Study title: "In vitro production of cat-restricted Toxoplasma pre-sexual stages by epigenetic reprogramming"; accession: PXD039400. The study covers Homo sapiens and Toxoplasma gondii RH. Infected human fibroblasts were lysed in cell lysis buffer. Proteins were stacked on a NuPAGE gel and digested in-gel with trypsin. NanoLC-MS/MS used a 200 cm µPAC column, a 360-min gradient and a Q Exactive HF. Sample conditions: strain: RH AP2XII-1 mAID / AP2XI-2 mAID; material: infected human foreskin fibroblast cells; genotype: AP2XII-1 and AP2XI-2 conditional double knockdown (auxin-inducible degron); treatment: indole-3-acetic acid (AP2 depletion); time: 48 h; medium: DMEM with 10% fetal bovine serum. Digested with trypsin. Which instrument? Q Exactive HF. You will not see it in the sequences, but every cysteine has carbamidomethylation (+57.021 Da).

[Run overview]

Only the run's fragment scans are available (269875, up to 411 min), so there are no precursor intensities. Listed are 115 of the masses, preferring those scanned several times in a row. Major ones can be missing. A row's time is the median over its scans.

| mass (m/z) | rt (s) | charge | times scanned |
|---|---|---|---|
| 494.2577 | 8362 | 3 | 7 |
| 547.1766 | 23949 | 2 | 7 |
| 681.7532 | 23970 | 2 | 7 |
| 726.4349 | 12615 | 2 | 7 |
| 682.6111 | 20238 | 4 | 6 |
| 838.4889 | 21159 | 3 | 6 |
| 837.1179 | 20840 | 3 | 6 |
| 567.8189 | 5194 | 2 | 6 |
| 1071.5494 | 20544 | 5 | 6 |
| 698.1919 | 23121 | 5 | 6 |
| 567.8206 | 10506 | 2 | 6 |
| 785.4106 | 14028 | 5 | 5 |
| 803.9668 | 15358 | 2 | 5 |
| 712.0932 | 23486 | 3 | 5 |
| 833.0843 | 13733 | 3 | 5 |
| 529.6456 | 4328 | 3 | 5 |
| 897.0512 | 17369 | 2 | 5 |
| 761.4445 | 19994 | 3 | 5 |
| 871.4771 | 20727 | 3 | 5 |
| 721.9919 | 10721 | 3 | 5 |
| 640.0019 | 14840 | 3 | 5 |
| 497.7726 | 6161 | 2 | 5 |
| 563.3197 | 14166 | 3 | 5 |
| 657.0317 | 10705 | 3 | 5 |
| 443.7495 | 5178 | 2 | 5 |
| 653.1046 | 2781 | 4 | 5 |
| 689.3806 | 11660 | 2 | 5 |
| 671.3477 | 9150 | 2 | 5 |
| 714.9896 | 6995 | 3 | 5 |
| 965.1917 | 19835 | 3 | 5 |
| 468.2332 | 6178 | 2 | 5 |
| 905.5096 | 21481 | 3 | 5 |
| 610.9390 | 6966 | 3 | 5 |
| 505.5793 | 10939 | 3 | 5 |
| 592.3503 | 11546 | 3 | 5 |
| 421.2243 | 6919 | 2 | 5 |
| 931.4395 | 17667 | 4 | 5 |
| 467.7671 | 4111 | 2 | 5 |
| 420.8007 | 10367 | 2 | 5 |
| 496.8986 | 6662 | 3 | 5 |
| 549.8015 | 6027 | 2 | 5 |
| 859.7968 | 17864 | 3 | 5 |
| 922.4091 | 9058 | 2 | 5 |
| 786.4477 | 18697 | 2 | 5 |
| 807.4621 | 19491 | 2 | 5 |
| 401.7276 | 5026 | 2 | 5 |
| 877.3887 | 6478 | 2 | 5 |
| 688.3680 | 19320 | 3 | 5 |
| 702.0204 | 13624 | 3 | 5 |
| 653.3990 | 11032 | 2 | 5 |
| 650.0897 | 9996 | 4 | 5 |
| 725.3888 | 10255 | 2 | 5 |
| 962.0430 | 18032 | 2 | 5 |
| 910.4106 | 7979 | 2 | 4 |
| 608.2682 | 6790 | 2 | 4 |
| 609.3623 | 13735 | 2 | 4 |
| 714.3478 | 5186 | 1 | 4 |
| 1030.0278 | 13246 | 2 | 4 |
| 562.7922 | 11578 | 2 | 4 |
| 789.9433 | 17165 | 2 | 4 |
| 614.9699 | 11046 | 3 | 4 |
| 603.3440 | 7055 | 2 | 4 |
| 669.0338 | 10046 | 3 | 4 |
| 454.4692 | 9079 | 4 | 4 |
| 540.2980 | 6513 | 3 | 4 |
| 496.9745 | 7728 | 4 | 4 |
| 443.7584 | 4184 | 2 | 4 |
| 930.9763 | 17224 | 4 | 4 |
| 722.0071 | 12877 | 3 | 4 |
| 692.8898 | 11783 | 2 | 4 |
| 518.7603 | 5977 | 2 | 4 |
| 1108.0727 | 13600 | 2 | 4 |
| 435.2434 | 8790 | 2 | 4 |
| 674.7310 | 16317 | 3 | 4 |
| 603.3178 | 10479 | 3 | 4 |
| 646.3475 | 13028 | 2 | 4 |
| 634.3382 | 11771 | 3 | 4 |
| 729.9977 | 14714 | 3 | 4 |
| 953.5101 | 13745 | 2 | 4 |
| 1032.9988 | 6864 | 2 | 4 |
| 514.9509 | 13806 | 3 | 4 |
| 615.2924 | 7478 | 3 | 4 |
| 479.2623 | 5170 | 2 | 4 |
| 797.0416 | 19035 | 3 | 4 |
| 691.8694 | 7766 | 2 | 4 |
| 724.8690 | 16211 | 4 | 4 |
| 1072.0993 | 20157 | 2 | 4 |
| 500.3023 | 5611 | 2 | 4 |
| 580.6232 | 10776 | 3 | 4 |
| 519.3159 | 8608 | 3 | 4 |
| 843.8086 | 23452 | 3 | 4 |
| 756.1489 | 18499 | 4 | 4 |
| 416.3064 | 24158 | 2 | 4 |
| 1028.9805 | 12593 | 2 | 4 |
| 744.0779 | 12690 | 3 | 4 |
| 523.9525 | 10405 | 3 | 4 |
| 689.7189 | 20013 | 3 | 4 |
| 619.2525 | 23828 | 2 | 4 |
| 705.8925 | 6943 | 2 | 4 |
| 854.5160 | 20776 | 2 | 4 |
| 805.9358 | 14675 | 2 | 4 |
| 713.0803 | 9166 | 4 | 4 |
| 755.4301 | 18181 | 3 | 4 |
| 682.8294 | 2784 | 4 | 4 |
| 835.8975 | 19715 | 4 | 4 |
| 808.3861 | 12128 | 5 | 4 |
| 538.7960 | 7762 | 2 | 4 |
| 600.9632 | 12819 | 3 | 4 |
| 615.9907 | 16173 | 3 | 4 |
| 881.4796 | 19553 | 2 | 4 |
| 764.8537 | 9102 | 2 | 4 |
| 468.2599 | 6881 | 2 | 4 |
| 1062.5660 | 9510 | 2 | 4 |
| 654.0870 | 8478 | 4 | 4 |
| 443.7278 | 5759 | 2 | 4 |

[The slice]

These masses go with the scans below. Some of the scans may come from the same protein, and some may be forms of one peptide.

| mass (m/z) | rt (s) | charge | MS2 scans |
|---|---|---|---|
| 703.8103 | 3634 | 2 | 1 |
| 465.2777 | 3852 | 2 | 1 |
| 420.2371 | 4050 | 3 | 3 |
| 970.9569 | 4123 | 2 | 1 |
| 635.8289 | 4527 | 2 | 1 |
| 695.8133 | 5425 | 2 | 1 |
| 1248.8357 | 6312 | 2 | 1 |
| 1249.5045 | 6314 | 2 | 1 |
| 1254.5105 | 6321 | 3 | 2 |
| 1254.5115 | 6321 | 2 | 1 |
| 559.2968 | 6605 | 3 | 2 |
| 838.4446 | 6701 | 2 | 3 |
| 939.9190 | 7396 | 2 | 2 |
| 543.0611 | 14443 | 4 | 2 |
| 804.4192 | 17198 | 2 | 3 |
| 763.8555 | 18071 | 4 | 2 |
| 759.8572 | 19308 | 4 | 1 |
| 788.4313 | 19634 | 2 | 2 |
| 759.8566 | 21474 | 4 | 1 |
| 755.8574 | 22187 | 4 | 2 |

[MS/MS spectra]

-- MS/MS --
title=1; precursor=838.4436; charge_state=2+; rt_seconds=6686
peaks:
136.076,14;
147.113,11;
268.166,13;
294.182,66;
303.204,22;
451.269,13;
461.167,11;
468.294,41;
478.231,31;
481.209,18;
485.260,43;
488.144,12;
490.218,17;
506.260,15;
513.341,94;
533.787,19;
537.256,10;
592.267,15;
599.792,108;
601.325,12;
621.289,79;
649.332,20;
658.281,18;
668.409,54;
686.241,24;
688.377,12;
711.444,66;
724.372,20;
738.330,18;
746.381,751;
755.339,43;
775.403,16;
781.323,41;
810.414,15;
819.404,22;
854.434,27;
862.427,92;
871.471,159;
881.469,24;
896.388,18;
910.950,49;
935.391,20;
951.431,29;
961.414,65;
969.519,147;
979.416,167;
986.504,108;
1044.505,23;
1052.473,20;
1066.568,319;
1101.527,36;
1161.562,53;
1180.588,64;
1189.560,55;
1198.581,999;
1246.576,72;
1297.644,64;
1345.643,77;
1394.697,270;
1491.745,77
Likeliest peptide: ALPPVPDDCPTPLGVK, 99%
Protein: Prostaglandin G/H synthase 2 (PTGS2, P35354, Homo sapiens)
Ion assignments: 1198.58 -> y11; 746.38 -> y14^2; 1394.70 -> y13; 871.47 -> y8; 599.79 -> y11^2; 986.50 -> y9; 513.34 -> y5; 621.29 -> int(PPVPDD); 1491.75 -> y14; 711.44 -> y7; 294.18 -> int(PPV); 1297.64 -> y12; 1180.59 -> y11-H2O; 1101.53 -> y10; 854.43 -> y8-NH3; 303.20 -> y3; 649.33 -> y12^2; 506.26 -> int(PPVPD); 268.17 -> int(PLG); 488.14 -> int(PDDC); 147.11 -> y1

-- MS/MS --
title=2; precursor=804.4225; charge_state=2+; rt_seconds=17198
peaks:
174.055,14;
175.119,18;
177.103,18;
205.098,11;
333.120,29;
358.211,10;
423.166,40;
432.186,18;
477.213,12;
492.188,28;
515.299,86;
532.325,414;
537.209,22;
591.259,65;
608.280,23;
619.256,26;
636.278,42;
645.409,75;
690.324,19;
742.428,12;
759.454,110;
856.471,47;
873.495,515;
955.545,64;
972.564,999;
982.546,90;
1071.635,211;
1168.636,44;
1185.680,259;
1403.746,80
Likeliest peptide: GFW(+31.99)NVVNNIPFLR, 90%
Protein: Prostaglandin G/H synthase 2 (PTGS2, P35354, Homo sapiens)
Ion assignments: 972.56 -> y8; 873.50 -> y7; 532.33 -> y4; 1185.68 -> y10; 1071.64 -> y9; 759.45 -> y6; 515.30 -> y4-NH3; 1403.75 -> y11; 645.41 -> y5; 955.55 -> y8-NH3; 856.47 -> y7-NH3; 636.28 -> b5; 423.17 -> b3; 333.12 -> int(W(+31.99)N); 619.26 -> b5-NH3; 608.28 -> a5; 537.21 -> b4; 175.12 -> y1; 432.19 -> int(W(+31.99)NV); 177.10 -> a2; 742.43 -> y6-NH3; 205.10 -> b2; 358.21 -> int(IPF)

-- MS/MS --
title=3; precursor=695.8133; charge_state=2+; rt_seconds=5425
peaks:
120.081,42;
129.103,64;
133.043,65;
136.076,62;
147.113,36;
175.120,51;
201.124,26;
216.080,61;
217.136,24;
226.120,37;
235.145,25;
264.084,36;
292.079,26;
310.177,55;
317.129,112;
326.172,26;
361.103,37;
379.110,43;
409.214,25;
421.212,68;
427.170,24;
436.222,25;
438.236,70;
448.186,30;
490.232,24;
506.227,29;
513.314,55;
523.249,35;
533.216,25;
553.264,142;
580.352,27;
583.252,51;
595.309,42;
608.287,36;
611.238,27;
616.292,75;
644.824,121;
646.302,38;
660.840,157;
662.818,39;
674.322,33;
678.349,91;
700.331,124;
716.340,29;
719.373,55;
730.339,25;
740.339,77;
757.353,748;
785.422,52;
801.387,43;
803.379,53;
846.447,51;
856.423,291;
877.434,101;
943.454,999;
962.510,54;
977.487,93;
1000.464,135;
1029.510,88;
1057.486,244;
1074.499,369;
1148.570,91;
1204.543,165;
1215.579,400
Likeliest peptide: GVCMSVGFDQYK, 99%
Protein: Prostaglandin G/H synthase 2 (PTGS2, P35354, Homo sapiens)
Ion assignments: 943.45 -> y8; 757.35 -> y6; 1074.50 -> y9; 856.42 -> y7; 553.26 -> y4; 700.33 -> y5; 317.13 -> b3; 438.24 -> y3; 421.21 -> y3-NH3; 133.04 -> imm(C(cam)); 129.10 -> a2; 136.08 -> imm(Y); 310.18 -> y2; 379.11 -> int(CMS); 120.08 -> imm(F); 361.10 -> int(CMS-H2O); 147.11 -> y1; 264.08 -> int(CM-CO); 448.19 -> int(GFDQ); 292.08 -> int(CM)

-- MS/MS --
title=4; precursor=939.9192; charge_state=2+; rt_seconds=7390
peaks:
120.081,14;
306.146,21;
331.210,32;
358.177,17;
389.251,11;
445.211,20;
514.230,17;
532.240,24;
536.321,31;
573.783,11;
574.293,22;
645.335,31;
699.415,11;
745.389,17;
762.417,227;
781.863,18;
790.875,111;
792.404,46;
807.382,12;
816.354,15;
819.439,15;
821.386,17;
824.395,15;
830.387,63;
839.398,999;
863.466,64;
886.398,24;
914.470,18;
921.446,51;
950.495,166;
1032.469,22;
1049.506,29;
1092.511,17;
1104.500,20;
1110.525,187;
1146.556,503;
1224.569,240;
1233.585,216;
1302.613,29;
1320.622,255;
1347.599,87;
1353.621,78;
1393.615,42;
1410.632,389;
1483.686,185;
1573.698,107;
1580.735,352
Likeliest peptide: TGFYGENCSTPEFLTR, 99%
Protein: Prostaglandin G/H synthase 2 (PTGS2, P35354, Homo sapiens)
Ion assignments: 1410.63 -> y12; 1224.57 -> y10; 762.42 -> y6; 1110.53 -> y9; 950.50 -> y8; 1573.70 -> y13; 1353.62 -> y11; 863.47 -> y7; 1393.62 -> y12-NH3; 536.32 -> y4; 306.15 -> b3; 745.39 -> y6-NH3; 1092.51 -> y9-H2O; 120.08 -> imm(F); 389.25 -> y3

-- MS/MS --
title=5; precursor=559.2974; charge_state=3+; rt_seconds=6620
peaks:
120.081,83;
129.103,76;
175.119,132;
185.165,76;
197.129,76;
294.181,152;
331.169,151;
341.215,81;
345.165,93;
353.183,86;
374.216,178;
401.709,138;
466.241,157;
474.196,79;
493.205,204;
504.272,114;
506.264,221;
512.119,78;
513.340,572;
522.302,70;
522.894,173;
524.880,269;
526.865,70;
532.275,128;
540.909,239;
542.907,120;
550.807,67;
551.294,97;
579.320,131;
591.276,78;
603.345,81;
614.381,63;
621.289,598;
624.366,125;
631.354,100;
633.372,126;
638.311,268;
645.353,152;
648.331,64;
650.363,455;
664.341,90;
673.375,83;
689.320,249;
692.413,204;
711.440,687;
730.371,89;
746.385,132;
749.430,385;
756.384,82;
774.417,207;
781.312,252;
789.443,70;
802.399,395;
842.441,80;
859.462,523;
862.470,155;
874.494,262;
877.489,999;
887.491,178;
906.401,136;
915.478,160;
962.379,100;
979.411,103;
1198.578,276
The same neutral mass as scan 1, in a different charge state. Recurring here: that scan's y5, y7, y11 and y14^2.
Likeliest peptide: ALPPVPDDCPTPLGVK, 90%
Protein: Prostaglandin G/H synthase 2 (PTGS2, P35354, Homo sapiens)
Ion assignments: 711.44 -> y7; 513.34 -> y5; 1198.58 -> y11; 746.39 -> y14^2; 591.28 -> y11-NH3^2; 129.10 -> y1-H2O; 614.38 -> y6

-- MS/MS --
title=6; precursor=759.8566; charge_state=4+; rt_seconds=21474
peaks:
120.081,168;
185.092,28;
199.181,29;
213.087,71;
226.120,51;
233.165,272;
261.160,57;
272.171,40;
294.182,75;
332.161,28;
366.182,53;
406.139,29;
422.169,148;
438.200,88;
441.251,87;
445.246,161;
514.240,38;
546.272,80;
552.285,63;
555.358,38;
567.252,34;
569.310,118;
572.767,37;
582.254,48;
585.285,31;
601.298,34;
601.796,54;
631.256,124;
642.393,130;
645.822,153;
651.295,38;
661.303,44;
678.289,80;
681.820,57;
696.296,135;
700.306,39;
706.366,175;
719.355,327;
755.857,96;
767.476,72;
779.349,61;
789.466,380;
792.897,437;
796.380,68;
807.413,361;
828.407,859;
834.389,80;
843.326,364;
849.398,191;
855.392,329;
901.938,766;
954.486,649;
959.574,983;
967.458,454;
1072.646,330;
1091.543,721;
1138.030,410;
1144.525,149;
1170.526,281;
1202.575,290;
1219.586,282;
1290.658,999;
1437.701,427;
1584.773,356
Likeliest peptide: FIPDPQGSNM(+15.99)MFAFFAQHFTHQFFK, 95%; alternatively FIPDPQGSNMM(+15.99)FAFFAQHFTHQFFK, 5%
Protein: Prostaglandin G/H synthase 2 (PTGS2, P35354, Homo sapiens)
Ion assignments, assuming the first: 1290.66 -> y10; 828.41 -> y13^2; 901.94 -> y14^2; 1091.54 -> y8; 954.49 -> y7; 967.46 -> y15^2; 792.90 -> y12^2; 1437.70 -> y11; 807.41 -> y6; 1584.77 -> y12; 855.39 -> y21^3; 719.36 -> y11^2; 1202.58 -> y9-NH3; 1219.59 -> y9; 1170.53 -> b11-CH4SO; 233.17 -> a2; 706.37 -> y5; 120.08 -> imm(F); 645.82 -> y10^2; 569.31 -> y4; 438.20 -> int(PDPQ); 441.25 -> y3; 546.27 -> y8^2; 294.18 -> y2; 213.09 -> int(PD); 552.29 -> b5-H2O; 261.16 -> b2; 601.80 -> y9-NH3^2; 366.18 -> int(FAF); 226.12 -> int(PQ); 582.25 -> int(PDPQGS); 514.24 -> int(QHFT); 601.30 -> y9-H2O^2; 406.14 -> int(GSNM(+15.99)); 185.09 -> int(PD-CO)

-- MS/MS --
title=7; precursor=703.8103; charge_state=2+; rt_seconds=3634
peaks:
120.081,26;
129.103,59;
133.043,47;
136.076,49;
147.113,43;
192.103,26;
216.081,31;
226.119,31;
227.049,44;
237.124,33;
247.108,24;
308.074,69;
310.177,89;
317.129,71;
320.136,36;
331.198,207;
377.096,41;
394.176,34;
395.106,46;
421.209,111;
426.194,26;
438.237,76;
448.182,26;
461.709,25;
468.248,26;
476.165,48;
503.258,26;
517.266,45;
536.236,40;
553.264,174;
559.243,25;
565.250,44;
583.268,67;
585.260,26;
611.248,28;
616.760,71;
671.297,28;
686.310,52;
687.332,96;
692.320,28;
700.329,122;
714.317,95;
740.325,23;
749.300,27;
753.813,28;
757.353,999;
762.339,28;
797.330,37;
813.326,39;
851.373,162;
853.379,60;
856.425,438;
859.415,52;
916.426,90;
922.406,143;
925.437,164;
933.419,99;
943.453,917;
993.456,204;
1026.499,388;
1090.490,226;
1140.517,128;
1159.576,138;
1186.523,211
Against scan 3, the neutral mass is about 15.99 Da heavier. Recurring here: scan 3's y1, y2, y3, y4, y5, y6, y7 and y8. Shifted by that mass: scan 3's y9 to 1090.49.
Likeliest peptide: GVCM(+15.99)SVGFDQYK, 99%
Protein: Prostaglandin G/H synthase 2 (PTGS2, P35354, Homo sapiens)
Ion assignments: 757.35 -> y6; 943.45 -> y8; 856.43 -> y7; 1026.50 -> y9-CH4SO; 1090.49 -> y9; 1186.52 -> y10-CH4SO; 553.26 -> y4; 925.44 -> y8-H2O; 700.33 -> y5; 421.21 -> y3-NH3; 310.18 -> y2; 438.24 -> y3; 616.76 -> y10-H2O^2; 317.13 -> b3; 308.07 -> int(CM(+15.99)); 129.10 -> a2; 136.08 -> imm(Y); 133.04 -> imm(C(cam)); 395.11 -> int(CM(+15.99)S); 147.11 -> y1; 377.10 -> int(CM(+15.99)S-H2O); 536.24 -> y4-NH3; 448.18 -> int(GFDQ); 120.08 -> imm(F); 740.33 -> y6-NH3

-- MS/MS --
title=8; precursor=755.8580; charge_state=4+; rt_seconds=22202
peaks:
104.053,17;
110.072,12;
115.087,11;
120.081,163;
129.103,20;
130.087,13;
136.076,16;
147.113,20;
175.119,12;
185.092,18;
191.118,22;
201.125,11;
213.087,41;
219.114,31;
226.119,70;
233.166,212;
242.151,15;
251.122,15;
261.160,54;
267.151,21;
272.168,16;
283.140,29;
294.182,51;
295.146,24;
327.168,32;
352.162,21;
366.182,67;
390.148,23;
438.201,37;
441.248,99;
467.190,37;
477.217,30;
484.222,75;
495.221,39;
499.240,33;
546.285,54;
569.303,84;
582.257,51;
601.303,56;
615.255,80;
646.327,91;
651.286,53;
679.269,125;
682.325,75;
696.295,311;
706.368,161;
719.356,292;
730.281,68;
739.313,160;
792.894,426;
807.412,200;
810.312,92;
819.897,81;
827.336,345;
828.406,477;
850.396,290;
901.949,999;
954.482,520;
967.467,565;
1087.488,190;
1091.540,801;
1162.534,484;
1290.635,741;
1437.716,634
Relative to scan 6, the neutral mass is about 15.99 Da lighter. Recurring here: scan 6's y8, y10, y11, y11^2, y12^2, y13^2, y14^2 and y15^2.
Likeliest peptide: FIPDPQGSNMMFAFFAQHFTHQFFK, 99%
Protein: Prostaglandin G/H synthase 2 (PTGS2, P35354, Homo sapiens)
Ion assignments: 901.95 -> y14^2; 1091.54 -> y8; 1290.64 -> y10; 1437.72 -> y11; 967.47 -> y15^2; 954.48 -> y7; 828.41 -> y13^2; 792.89 -> y12^2; 719.36 -> y11^2; 233.17 -> a2; 807.41 -> y6; 1087.49 -> b10; 120.08 -> imm(F); 706.37 -> y5; 441.25 -> y3; 569.30 -> y4; 819.90 -> y13-NH3^2; 615.26 -> int(PQGSNM); 226.12 -> int(PQ); 366.18 -> int(FAF); 601.30 -> y9-H2O^2; 261.16 -> b2; 294.18 -> y2; 213.09 -> int(PD); 495.22 -> int(PDPQG); 438.20 -> int(PDPQ); 219.11 -> int(FA); 283.14 -> int(PQG); 295.15 -> int(FF); 191.12 -> int(FA-CO); 267.15 -> int(FF-CO); 147.11 -> y1; 129.10 -> y1-H2O; 185.09 -> int(PD-CO); 104.05 -> imm(M); 130.09 -> y1-NH3; 110.07 -> imm(H)

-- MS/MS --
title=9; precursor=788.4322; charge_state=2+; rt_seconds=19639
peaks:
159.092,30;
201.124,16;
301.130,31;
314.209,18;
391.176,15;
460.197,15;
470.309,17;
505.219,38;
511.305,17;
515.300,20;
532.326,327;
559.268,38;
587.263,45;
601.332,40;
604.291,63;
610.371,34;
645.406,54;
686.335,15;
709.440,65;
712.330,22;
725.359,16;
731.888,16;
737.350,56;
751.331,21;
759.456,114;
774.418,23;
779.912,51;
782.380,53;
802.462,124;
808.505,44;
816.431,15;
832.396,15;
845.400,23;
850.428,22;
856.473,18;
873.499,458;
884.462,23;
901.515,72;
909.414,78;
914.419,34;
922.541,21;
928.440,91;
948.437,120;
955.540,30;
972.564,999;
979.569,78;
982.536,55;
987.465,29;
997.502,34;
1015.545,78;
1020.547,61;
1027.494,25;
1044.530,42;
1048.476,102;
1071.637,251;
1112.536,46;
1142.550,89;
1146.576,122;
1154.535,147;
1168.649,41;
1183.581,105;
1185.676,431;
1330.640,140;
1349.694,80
Against scan 2, this peptide measures about 31.98 Da lighter. Recurring here: scan 2's y4, y5, y6, y7, y8, y9 and y10. Moved by the same mass: that scan's b3 to 391.18, b4 to 505.22, b5 to 604.29.
Likeliest peptide: GFWNVVNNIPFLR, 90%
Protein: Prostaglandin G/H synthase 2 (PTGS2, P35354, Homo sapiens)
Ion assignments: 972.56 -> y8; 873.50 -> y7; 1185.68 -> y10; 532.33 -> y4; 1071.64 -> y9; 759.46 -> y6; 604.29 -> b5; 645.41 -> y5; 779.91 -> precursor-NH3^2; 587.26 -> b5-NH3; 1044.53 -> b9; 1168.65 -> y10-NH3; 505.22 -> b4; 914.42 -> b8-NH3; 301.13 -> int(WN); 159.09 -> imm(W); 955.54 -> y8-NH3; 1027.49 -> b9-NH3; 515.30 -> y4-NH3; 856.47 -> y7-NH3; 686.34 -> b6-NH3; 391.18 -> b3

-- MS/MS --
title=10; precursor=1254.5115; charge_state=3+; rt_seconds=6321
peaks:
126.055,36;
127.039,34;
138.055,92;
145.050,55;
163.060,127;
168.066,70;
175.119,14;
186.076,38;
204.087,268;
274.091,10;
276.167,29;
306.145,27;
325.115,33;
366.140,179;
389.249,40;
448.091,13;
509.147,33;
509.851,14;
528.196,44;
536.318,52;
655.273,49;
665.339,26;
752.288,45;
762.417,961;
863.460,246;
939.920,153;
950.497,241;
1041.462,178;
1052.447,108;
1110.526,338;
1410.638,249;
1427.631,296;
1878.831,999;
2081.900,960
Likeliest peptide: TGFYGENCSTPEFLTR carrying about 1882 Da of N-glycan of unsettled composition, taking the precursor as the M+1 isotope peak, 90%
Protein: Prostaglandin G/H synthase 2 (PTGS2, P35354, Homo sapiens)
Ion assignments: 1878.83 -> Y0; 762.42 -> y6; 2081.90 -> Y1; 1110.53 -> y9; 204.09 -> oxonium HexNAc; 1410.64 -> y12; 863.46 -> y7; 950.50 -> y8; 366.14 -> oxonium HexHexNAc; 1041.46 -> Y1^2; 939.92 -> Y0^2; 138.06 -> oxonium HexNAc fragment; 168.07 -> oxonium HexNAc-2H2O; 536.32 -> y4; 655.27 -> b6; 752.29 -> b7-NH3; 528.20 -> oxonium Hex2HexNAc; 389.25 -> y3; 186.08 -> oxonium HexNAc-H2O; 276.17 -> y2; 306.15 -> b3; 175.12 -> y1; 274.09 -> oxonium NeuAc-H2O

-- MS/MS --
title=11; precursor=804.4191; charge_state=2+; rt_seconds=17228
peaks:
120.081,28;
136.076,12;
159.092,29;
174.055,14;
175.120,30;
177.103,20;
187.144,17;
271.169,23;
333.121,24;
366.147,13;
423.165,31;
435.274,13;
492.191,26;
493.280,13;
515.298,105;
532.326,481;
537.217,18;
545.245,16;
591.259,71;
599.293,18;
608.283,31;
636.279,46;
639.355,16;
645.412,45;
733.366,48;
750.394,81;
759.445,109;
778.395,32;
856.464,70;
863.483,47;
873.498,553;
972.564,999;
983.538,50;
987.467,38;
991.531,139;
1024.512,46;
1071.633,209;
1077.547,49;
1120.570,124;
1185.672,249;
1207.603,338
The same precursor as scan 2. Recurring here: scan 2's y1, y4, y5, y6, y7, y8, y9 and y10.
Likeliest peptide: GFW(+31.99)NVVNNIPFLR, 85%
Protein: Prostaglandin G/H synthase 2 (PTGS2, P35354, Homo sapiens)
Ion assignments: 972.56 -> y8; 873.50 -> y7; 532.33 -> y4; 1185.67 -> y10; 1071.63 -> y9; 759.45 -> y6; 515.30 -> y4-NH3; 856.46 -> y7-NH3; 636.28 -> b5; 645.41 -> y5; 423.17 -> b3; 608.28 -> a5; 175.12 -> y1; 159.09 -> imm(W); 120.08 -> imm(F); 333.12 -> int(W(+31.99)N); 177.10 -> a2; 537.22 -> b4; 435.27 -> y3; 366.15 -> int(FW(+31.99))

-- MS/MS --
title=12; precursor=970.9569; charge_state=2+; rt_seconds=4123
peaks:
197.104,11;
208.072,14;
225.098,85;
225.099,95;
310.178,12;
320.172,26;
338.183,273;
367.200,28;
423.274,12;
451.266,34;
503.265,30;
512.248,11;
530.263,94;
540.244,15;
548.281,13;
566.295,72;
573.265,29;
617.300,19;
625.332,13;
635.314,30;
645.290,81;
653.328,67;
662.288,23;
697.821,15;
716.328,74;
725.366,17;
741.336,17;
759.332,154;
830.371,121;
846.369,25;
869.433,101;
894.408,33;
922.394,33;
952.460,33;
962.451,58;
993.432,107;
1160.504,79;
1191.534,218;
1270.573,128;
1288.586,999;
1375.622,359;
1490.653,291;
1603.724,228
Likeliest peptide: SHLIDSPPTYNADYGYK, 99%
Protein: Prostaglandin G/H synthase 2 (PTGS2, P35354, Homo sapiens)
Ion assignments: 1288.59 -> y11; 1375.62 -> y12; 1490.65 -> y13; 338.18 -> b3; 1603.72 -> y14; 1191.53 -> y10; 1270.57 -> y11-H2O; 830.37 -> y7; 993.43 -> y8; 530.26 -> y4; 225.10 -> b2; 645.29 -> y5; 716.33 -> y6; 566.30 -> b5; 653.33 -> b6; 962.45 -> precursor-NH3^2; 451.27 -> b4; 635.31 -> b6-H2O; 573.27 -> int(PPTYN); 367.20 -> y3; 320.17 -> b3-H2O; 697.82 -> b13-NH3^2; 548.28 -> b5-H2O; 625.33 -> a6; 310.18 -> y2; 423.27 -> a4; 197.10 -> a2

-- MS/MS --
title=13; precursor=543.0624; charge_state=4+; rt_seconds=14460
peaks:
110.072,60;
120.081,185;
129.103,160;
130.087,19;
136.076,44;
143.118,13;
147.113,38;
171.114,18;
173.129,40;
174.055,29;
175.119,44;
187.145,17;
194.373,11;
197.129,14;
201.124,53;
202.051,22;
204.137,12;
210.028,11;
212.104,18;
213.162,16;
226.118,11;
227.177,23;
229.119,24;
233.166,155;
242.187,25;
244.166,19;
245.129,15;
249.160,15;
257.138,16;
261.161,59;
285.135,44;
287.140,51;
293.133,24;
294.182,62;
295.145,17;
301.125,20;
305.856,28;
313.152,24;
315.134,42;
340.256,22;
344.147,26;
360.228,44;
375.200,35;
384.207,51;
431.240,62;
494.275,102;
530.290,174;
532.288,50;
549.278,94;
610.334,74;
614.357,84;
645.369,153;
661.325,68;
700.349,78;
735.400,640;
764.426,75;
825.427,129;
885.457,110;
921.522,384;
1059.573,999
Likeliest peptide: LFLKPTPNTVHYILTHFK, 90%
Protein: Prostaglandin G/H synthase 2 (PTGS2, P35354, Homo sapiens)
Ion assignments: 735.40 -> y12^2; 921.52 -> y7; 120.08 -> imm(F); 129.10 -> y1-H2O; 233.17 -> a2; 645.37 -> y5; 549.28 -> int(PNTVH); 294.18 -> y2; 431.24 -> y3; 110.07 -> imm(H); 261.16 -> b2; 532.29 -> y4; 136.08 -> imm(Y); 147.11 -> y1; 313.15 -> int(TPN); 130.09 -> y1-NH3

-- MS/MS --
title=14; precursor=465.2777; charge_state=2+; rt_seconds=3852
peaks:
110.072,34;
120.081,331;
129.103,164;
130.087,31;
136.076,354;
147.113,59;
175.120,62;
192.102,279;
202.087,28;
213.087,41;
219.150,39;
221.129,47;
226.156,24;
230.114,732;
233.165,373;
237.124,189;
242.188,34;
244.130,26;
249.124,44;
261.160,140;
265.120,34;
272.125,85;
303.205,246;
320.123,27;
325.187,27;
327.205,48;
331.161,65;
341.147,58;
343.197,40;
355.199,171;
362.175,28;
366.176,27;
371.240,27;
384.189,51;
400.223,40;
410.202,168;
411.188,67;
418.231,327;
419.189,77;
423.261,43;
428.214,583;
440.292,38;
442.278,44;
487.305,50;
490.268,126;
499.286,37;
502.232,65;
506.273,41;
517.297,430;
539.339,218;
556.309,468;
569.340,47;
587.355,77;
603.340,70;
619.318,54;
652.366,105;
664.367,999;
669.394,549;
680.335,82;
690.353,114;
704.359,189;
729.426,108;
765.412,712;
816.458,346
Likeliest peptide: LFLKPTPN, 99%
Protein: Prostaglandin G/H synthase 2 (PTGS2, P35354, Homo sapiens)
Ion assignments: 230.11 -> y2; 428.21 -> y4; 669.39 -> y6; 556.31 -> y5; 233.17 -> a2; 816.46 -> y7; 120.08 -> imm(F); 410.20 -> y4-H2O; 261.16 -> b2; 652.37 -> y6-NH3; 411.19 -> y4-NH3; 331.16 -> y3; 327.21 -> int(KPT); 213.09 -> y2-NH3; 400.22 -> y7-NH3^2

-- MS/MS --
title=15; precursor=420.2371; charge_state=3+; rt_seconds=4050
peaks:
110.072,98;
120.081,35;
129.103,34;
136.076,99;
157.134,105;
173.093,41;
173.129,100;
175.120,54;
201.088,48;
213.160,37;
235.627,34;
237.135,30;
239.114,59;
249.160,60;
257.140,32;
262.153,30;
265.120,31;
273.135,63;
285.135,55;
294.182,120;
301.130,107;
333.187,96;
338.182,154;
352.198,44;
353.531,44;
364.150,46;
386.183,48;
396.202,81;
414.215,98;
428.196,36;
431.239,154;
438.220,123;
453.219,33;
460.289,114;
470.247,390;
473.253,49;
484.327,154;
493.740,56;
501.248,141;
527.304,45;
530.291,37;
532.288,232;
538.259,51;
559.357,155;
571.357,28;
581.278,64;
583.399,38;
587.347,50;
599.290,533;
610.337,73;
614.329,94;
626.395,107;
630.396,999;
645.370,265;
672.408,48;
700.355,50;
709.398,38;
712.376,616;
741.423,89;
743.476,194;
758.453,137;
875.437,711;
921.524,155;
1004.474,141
Against scan 13, this peptide measures about 910.53 Da lighter. Shared peaks include scan 13's y2, y3, y4, y5 and y7.
Likeliest peptide: TVHYILTHFK, 99%
Protein: Prostaglandin G/H synthase 2 (PTGS2, P35354, Homo sapiens)
Ion assignments: 645.37 -> y5; 532.29 -> y4; 921.52 -> y7; 338.18 -> b3; 431.24 -> y3; 501.25 -> b4; 758.45 -> y6; 294.18 -> y2; 173.13 -> a2; 136.08 -> imm(Y); 110.07 -> imm(H); 414.22 -> y3-NH3; 614.33 -> b5; 741.42 -> y6-NH3; 473.25 -> a4; 386.18 -> int(THF); 352.20 -> int(LTH); 353.53 -> y8^3; 709.40 -> b6-H2O; 120.08 -> imm(F); 129.10 -> y1-H2O

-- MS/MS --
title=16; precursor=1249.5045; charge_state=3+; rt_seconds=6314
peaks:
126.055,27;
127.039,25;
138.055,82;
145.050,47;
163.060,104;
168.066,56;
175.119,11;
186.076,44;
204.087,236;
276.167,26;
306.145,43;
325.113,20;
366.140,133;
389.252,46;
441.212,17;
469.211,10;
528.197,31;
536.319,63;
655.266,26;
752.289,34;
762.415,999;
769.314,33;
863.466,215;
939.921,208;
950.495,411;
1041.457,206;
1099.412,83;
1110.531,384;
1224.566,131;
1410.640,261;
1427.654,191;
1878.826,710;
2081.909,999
Likeliest peptide: TGFYGEN(+1866.69)CSTPEFLTR selected as M+1, 90%
Protein: Prostaglandin G/H synthase 2 (PTGS2, P35354, Homo sapiens)
Ion assignments: 762.42 -> y6; 2081.91 -> Y1; 1878.83 -> Y0; 950.50 -> y8; 1110.53 -> y9; 1410.64 -> y12; 204.09 -> oxonium HexNAc; 863.47 -> y7; 939.92 -> Y0^2; 1041.46 -> Y1^2; 366.14 -> oxonium HexHexNAc; 1224.57 -> y10; 1099.41 -> b10-H2O; 138.06 -> oxonium HexNAc fragment; 536.32 -> y4; 168.07 -> oxonium HexNAc-2H2O; 389.25 -> y3; 186.08 -> oxonium HexNAc-H2O; 306.15 -> b3; 752.29 -> b7-NH3; 769.31 -> b7; 528.20 -> oxonium Hex2HexNAc; 276.17 -> y2; 655.27 -> b6; 441.21 -> a4; 175.12 -> y1; 469.21 -> b4

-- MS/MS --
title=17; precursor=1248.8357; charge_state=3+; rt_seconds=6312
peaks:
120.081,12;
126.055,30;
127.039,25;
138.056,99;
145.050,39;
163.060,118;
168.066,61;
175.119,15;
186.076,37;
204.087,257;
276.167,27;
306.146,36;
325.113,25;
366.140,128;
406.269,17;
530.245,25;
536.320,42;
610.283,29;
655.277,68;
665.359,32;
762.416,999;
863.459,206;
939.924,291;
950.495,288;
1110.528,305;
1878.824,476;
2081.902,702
Likeliest peptide: TGFYGEN(+1864.63)CSTPEFLTR selected as M+1, 90%
Protein: Prostaglandin G/H synthase 2 (PTGS2, P35354, Homo sapiens)
Ion assignments: 762.42 -> y6; 2081.90 -> Y1; 1878.82 -> Y0; 1110.53 -> y9; 939.92 -> Y0^2; 950.50 -> y8; 204.09 -> oxonium HexNAc; 863.46 -> y7; 366.14 -> oxonium HexHexNAc; 138.06 -> oxonium HexNAc fragment; 655.28 -> b6; 168.07 -> oxonium HexNAc-2H2O; 536.32 -> y4; 186.08 -> oxonium HexNAc-H2O; 306.15 -> b3; 665.36 -> y5; 276.17 -> y2; 175.12 -> y1; 120.08 -> imm(F)

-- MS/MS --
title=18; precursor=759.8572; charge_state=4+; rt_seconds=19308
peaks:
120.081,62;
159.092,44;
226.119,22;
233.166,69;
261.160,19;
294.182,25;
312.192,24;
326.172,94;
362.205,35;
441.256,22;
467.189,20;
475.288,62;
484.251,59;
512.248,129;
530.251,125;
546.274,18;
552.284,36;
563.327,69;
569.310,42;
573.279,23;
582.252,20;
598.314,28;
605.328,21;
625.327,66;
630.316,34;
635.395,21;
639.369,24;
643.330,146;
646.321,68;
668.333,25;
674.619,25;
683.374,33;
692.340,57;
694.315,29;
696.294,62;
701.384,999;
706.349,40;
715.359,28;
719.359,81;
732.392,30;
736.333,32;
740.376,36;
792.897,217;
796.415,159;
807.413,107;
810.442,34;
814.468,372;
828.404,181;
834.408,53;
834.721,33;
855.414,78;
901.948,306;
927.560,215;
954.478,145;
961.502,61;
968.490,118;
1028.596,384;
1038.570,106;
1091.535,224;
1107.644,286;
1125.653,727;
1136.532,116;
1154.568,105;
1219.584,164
The same precursor as scan 6, but 36 min earlier. Shared peaks include that scan's y7, y8, y8^2, y9, y11^2, y12^2, y13^2 and y14^2.
Likeliest peptide: FIPDPQGSNM(+15.99)MFAFFAQHFTHQFFK, 55%; alternatively FIPDPQGSNMM(+15.99)FAFFAQHFTHQFFK, 45%
Protein: Prostaglandin G/H synthase 2 (PTGS2, P35354, Homo sapiens)
Ion assignments, assuming the first: 901.95 -> y14^2; 1091.54 -> y8; 792.90 -> y12^2; 828.40 -> y13^2; 1219.58 -> y9; 954.48 -> y7; 807.41 -> y6; 326.17 -> int(IPD); 719.36 -> y11^2; 233.17 -> a2; 120.08 -> imm(F); 569.31 -> y4; 552.28 -> b5-H2O; 694.32 -> y16^3; 294.18 -> y2; 441.26 -> y3; 582.25 -> int(PDPQGS); 261.16 -> b2; 546.27 -> y8^2
Apparently also in the isolation window: IAETDLPLDWPTLLPELSQK (3+), giving 362.21 -> y3; 475.29 -> y4; 643.33 -> b6; 701.38 -> y6; 814.47 -> y7; 968.49 -> b9; 1028.60 -> y9; 1125.65 -> y10; 1154.57 -> b10

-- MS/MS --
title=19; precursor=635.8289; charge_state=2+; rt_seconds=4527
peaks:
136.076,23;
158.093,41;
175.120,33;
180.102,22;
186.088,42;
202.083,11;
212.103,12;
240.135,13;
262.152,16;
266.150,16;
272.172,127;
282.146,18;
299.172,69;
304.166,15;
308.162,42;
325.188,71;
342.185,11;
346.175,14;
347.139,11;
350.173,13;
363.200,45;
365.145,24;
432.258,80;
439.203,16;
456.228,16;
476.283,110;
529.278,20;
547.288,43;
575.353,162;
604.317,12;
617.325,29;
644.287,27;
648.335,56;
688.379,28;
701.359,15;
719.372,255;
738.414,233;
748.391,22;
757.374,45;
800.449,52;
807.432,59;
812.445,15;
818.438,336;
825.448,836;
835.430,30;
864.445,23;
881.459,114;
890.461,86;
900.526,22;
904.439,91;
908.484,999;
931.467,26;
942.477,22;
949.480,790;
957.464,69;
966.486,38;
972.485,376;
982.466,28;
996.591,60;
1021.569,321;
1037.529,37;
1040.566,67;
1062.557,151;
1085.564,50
Likeliest peptide: NAIM(+15.99)SYVLTSR, 99%
Protein: Prostaglandin G/H synthase 2 (PTGS2, P35354, Homo sapiens)
Ion assignments: 908.48 -> y8-CH4SO; 825.45 -> y7; 972.49 -> y8; 1021.57 -> y9-CH4SO; 738.41 -> y6; 575.35 -> y5; 476.28 -> y4; 299.17 -> b3; 807.43 -> y7-H2O; 1085.56 -> y9; 363.20 -> y3; 186.09 -> b2; 158.09 -> a2; 175.12 -> y1; 136.08 -> imm(Y); 282.15 -> b3-NH3; 262.15 -> y2; 346.18 -> y3-NH3; 350.17 -> int(SYV)

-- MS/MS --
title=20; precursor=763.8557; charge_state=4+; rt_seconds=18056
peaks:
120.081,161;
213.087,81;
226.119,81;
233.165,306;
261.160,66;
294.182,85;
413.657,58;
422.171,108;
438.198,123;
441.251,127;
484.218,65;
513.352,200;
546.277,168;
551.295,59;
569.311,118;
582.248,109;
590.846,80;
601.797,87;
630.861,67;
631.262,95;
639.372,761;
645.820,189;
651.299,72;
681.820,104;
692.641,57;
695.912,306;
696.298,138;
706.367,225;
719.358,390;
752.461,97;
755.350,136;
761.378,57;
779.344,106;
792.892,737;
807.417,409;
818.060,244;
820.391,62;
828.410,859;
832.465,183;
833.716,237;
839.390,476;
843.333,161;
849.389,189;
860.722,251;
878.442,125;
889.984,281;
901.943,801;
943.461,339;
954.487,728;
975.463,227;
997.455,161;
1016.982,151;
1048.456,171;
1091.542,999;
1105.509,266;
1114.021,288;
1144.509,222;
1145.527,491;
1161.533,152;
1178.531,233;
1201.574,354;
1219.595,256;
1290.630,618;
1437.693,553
Compared with scan 6, the neutral mass is about 16.00 Da heavier. Recurring here: scan 6's y9, y10, y10^2, y11, y11^2, y12^2, y13^2 and y14^2. Shifted by that mass, divided by the ion's charge: scan 6's y15^2 to 975.46, y21^3 to 860.72.
Likeliest peptide: FIPDPQGSNM(+15.99)M(+15.99)FAFFAQHFTHQFFK, 99%
Protein: Prostaglandin G/H synthase 2 (PTGS2, P35354, Homo sapiens)
Ion assignments: 1091.54 -> y8; 828.41 -> y13^2; 901.94 -> y14^2; 792.89 -> y12^2; 954.49 -> y7; 1290.63 -> y10; 1437.69 -> y11; 807.42 -> y6; 719.36 -> y11^2; 1201.57 -> y9-H2O; 943.46 -> y15-CH4SO^2; 233.17 -> a2; 1219.60 -> y9; 860.72 -> y21^3; 975.46 -> y15^2; 706.37 -> y5; 645.82 -> y10^2; 546.28 -> y8^2; 120.08 -> imm(F); 441.25 -> y3; 438.20 -> int(PDPQ); 569.31 -> y4; 601.80 -> y9-NH3^2; 294.18 -> y2; 213.09 -> int(PD); 226.12 -> int(PQ); 261.16 -> b2; 484.22 -> int(PQGSN); 551.30 -> y4-H2O

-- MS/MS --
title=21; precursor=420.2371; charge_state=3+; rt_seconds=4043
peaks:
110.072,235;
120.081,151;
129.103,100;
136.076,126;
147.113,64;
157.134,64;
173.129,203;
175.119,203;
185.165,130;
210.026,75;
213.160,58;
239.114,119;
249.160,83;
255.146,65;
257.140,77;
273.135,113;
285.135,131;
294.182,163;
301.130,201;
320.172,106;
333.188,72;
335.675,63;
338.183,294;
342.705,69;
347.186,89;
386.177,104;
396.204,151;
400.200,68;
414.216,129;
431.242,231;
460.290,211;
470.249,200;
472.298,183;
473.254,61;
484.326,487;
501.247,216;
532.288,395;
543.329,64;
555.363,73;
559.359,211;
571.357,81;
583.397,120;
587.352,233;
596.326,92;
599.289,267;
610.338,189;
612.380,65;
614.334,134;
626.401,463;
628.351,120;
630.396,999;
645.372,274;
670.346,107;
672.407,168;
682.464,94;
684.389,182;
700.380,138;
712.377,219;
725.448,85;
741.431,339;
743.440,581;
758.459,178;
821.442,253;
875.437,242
The same precursor as scan 15 and at about the same time. Recurring here: that scan's b3, b4, b5, y2, y3, y4, y5 and y6.
Likeliest peptide: TVHYILTHFK, 99%
Protein: Prostaglandin G/H synthase 2 (PTGS2, P35354, Homo sapiens)
Ion assignments: 532.29 -> y4; 741.43 -> y6-NH3; 338.18 -> b3; 645.37 -> y5; 110.07 -> imm(H); 431.24 -> y3; 501.25 -> b4; 173.13 -> a2; 758.46 -> y6; 294.18 -> y2; 120.08 -> imm(F); 614.33 -> b5; 414.22 -> y3-NH3; 136.08 -> imm(Y); 628.35 -> y5-NH3; 320.17 -> b3-H2O; 129.10 -> y1-H2O; 596.33 -> b5-H2O; 400.20 -> int(VHY); 147.11 -> y1; 473.25 -> a4

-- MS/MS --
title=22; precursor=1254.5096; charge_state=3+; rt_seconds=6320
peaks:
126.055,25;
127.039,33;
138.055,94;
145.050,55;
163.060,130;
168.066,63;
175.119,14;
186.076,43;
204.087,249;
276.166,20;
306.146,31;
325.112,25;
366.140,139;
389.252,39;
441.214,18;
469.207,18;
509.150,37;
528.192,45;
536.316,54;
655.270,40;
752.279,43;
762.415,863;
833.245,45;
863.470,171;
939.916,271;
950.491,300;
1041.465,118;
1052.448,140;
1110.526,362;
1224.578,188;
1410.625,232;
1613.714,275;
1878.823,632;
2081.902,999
Likeliest peptide: TGFYGENCSTPEFLTR carrying about 1882 Da of N-glycan of unsettled composition, taking the precursor as the M+1 isotope peak, 90%
Protein: Prostaglandin G/H synthase 2 (PTGS2, P35354, Homo sapiens)
Ion assignments: 2081.90 -> Y1; 762.42 -> y6; 1878.82 -> Y0; 1110.53 -> y9; 950.49 -> y8; 939.92 -> Y0^2; 204.09 -> oxonium HexNAc; 1410.63 -> y12; 1224.58 -> y10; 863.47 -> y7; 366.14 -> oxonium HexHexNAc; 1041.47 -> Y1^2; 138.06 -> oxonium HexNAc fragment; 168.07 -> oxonium HexNAc-2H2O; 536.32 -> y4; 528.19 -> oxonium Hex2HexNAc; 752.28 -> b7-NH3; 186.08 -> oxonium HexNAc-H2O; 655.27 -> b6; 389.25 -> y3; 306.15 -> b3; 276.17 -> y2; 441.21 -> a4; 469.21 -> b4; 175.12 -> y1

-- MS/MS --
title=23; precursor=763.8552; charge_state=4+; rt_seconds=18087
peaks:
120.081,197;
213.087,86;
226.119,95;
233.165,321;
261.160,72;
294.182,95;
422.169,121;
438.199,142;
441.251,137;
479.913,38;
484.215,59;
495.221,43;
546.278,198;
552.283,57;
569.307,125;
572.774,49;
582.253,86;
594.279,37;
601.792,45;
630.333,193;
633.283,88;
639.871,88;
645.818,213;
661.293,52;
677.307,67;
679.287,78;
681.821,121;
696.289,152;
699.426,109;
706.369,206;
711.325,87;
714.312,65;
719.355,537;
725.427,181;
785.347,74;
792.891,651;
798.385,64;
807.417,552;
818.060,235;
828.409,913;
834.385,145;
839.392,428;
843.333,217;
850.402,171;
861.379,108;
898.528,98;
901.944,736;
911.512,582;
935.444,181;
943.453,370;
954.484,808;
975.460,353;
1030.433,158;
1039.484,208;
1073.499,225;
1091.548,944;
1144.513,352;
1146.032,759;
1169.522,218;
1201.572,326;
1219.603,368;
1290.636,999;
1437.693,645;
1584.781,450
The same precursor as scan 20. Recurring here: scan 20's y10, y10^2, y11, y11^2, y12^2, y13^2, y14^2 and y15^2.
Likeliest peptide: FIPDPQGSNM(+15.99)M(+15.99)FAFFAQHFTHQFFK, 99%
Protein: Prostaglandin G/H synthase 2 (PTGS2, P35354, Homo sapiens)
Ion assignments: 1290.64 -> y10; 1091.55 -> y8; 828.41 -> y13^2; 954.48 -> y7; 901.94 -> y14^2; 792.89 -> y12^2; 1437.69 -> y11; 807.42 -> y6; 719.36 -> y11^2; 1584.78 -> y12; 1219.60 -> y9; 975.46 -> y15^2; 1201.57 -> y9-H2O; 233.17 -> a2; 1169.52 -> y19-NH3^2; 645.82 -> y10^2; 1039.48 -> b10-CH4SO; 706.37 -> y5; 546.28 -> y8^2; 120.08 -> imm(F); 438.20 -> int(PDPQ); 441.25 -> y3; 569.31 -> y4; 226.12 -> int(PQ); 294.18 -> y2; 582.25 -> int(PDPQGS); 213.09 -> int(PD); 261.16 -> b2; 484.22 -> int(PQGSN); 552.28 -> b5-H2O; 601.79 -> y9-NH3^2; 495.22 -> int(PDPQG); 479.91 -> y11^3

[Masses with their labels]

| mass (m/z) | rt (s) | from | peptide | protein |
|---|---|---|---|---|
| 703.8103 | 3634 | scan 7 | GVCM(+15.99)SVGFDQYK | PTGS2 |
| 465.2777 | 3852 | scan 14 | LFLKPTPN | PTGS2 |
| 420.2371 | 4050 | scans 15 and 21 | TVHYILTHFK | PTGS2 |
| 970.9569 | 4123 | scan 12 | SHLIDSPPTYNADYGYK | PTGS2 |
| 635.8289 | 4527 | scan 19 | NAIM(+15.99)SYVLTSR | PTGS2 |
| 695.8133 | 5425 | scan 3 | GVCMSVGFDQYK | PTGS2 |
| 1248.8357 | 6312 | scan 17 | TGFYGEN(+1864.63)CSTPEFLTR selected as M+1 | PTGS2 |
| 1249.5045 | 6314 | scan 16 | TGFYGEN(+1866.69)CSTPEFLTR selected as M+1 | PTGS2 |
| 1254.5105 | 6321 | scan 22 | TGFYGENCSTPEFLTR plus an N-glycan near 1882 Da; its composition is open, taking the precursor as the M+1 isotope peak | PTGS2 |
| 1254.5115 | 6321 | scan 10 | TGFYGENCSTPEFLTR carrying about 1882 Da of N-glycan of unsettled composition, taking the precursor as the M+1 isotope peak | PTGS2 |
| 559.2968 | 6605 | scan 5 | ALPPVPDDCPTPLGVK | PTGS2 |
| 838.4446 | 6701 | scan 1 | ALPPVPDDCPTPLGVK | PTGS2 |
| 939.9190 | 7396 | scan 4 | TGFYGENCSTPEFLTR | PTGS2 |
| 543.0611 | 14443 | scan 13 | LFLKPTPNTVHYILTHFK | PTGS2 |
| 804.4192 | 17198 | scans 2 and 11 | GFW(+31.99)NVVNNIPFLR | PTGS2 |
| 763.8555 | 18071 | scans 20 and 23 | FIPDPQGSNM(+15.99)M(+15.99)FAFFAQHFTHQFFK | PTGS2 |
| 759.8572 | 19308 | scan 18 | FIPDPQGSNM(+15.99)MFAFFAQHFTHQFFK (site uncertain) | PTGS2 |
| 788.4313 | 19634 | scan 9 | GFWNVVNNIPFLR | PTGS2 |
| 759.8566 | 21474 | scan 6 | FIPDPQGSNM(+15.99)MFAFFAQHFTHQFFK (site uncertain) | PTGS2 |
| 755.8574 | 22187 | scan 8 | FIPDPQGSNMMFAFFAQHFTHQFFK | PTGS2 |

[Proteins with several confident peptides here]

- Scans 1, 2, 3, 4, 5, 6, 7, 8, 9, 10, 11, 12, 13, 14, 15, 16, 17, 18, 19, 20, 21, 22 and 23: 10 peptides of Prostaglandin G/H synthase 2 (PTGS2, P35354, Homo sapiens). These scans cover residues 30-41, 47-62, 65-123, 137-152 and 173-197 of its 604 residues.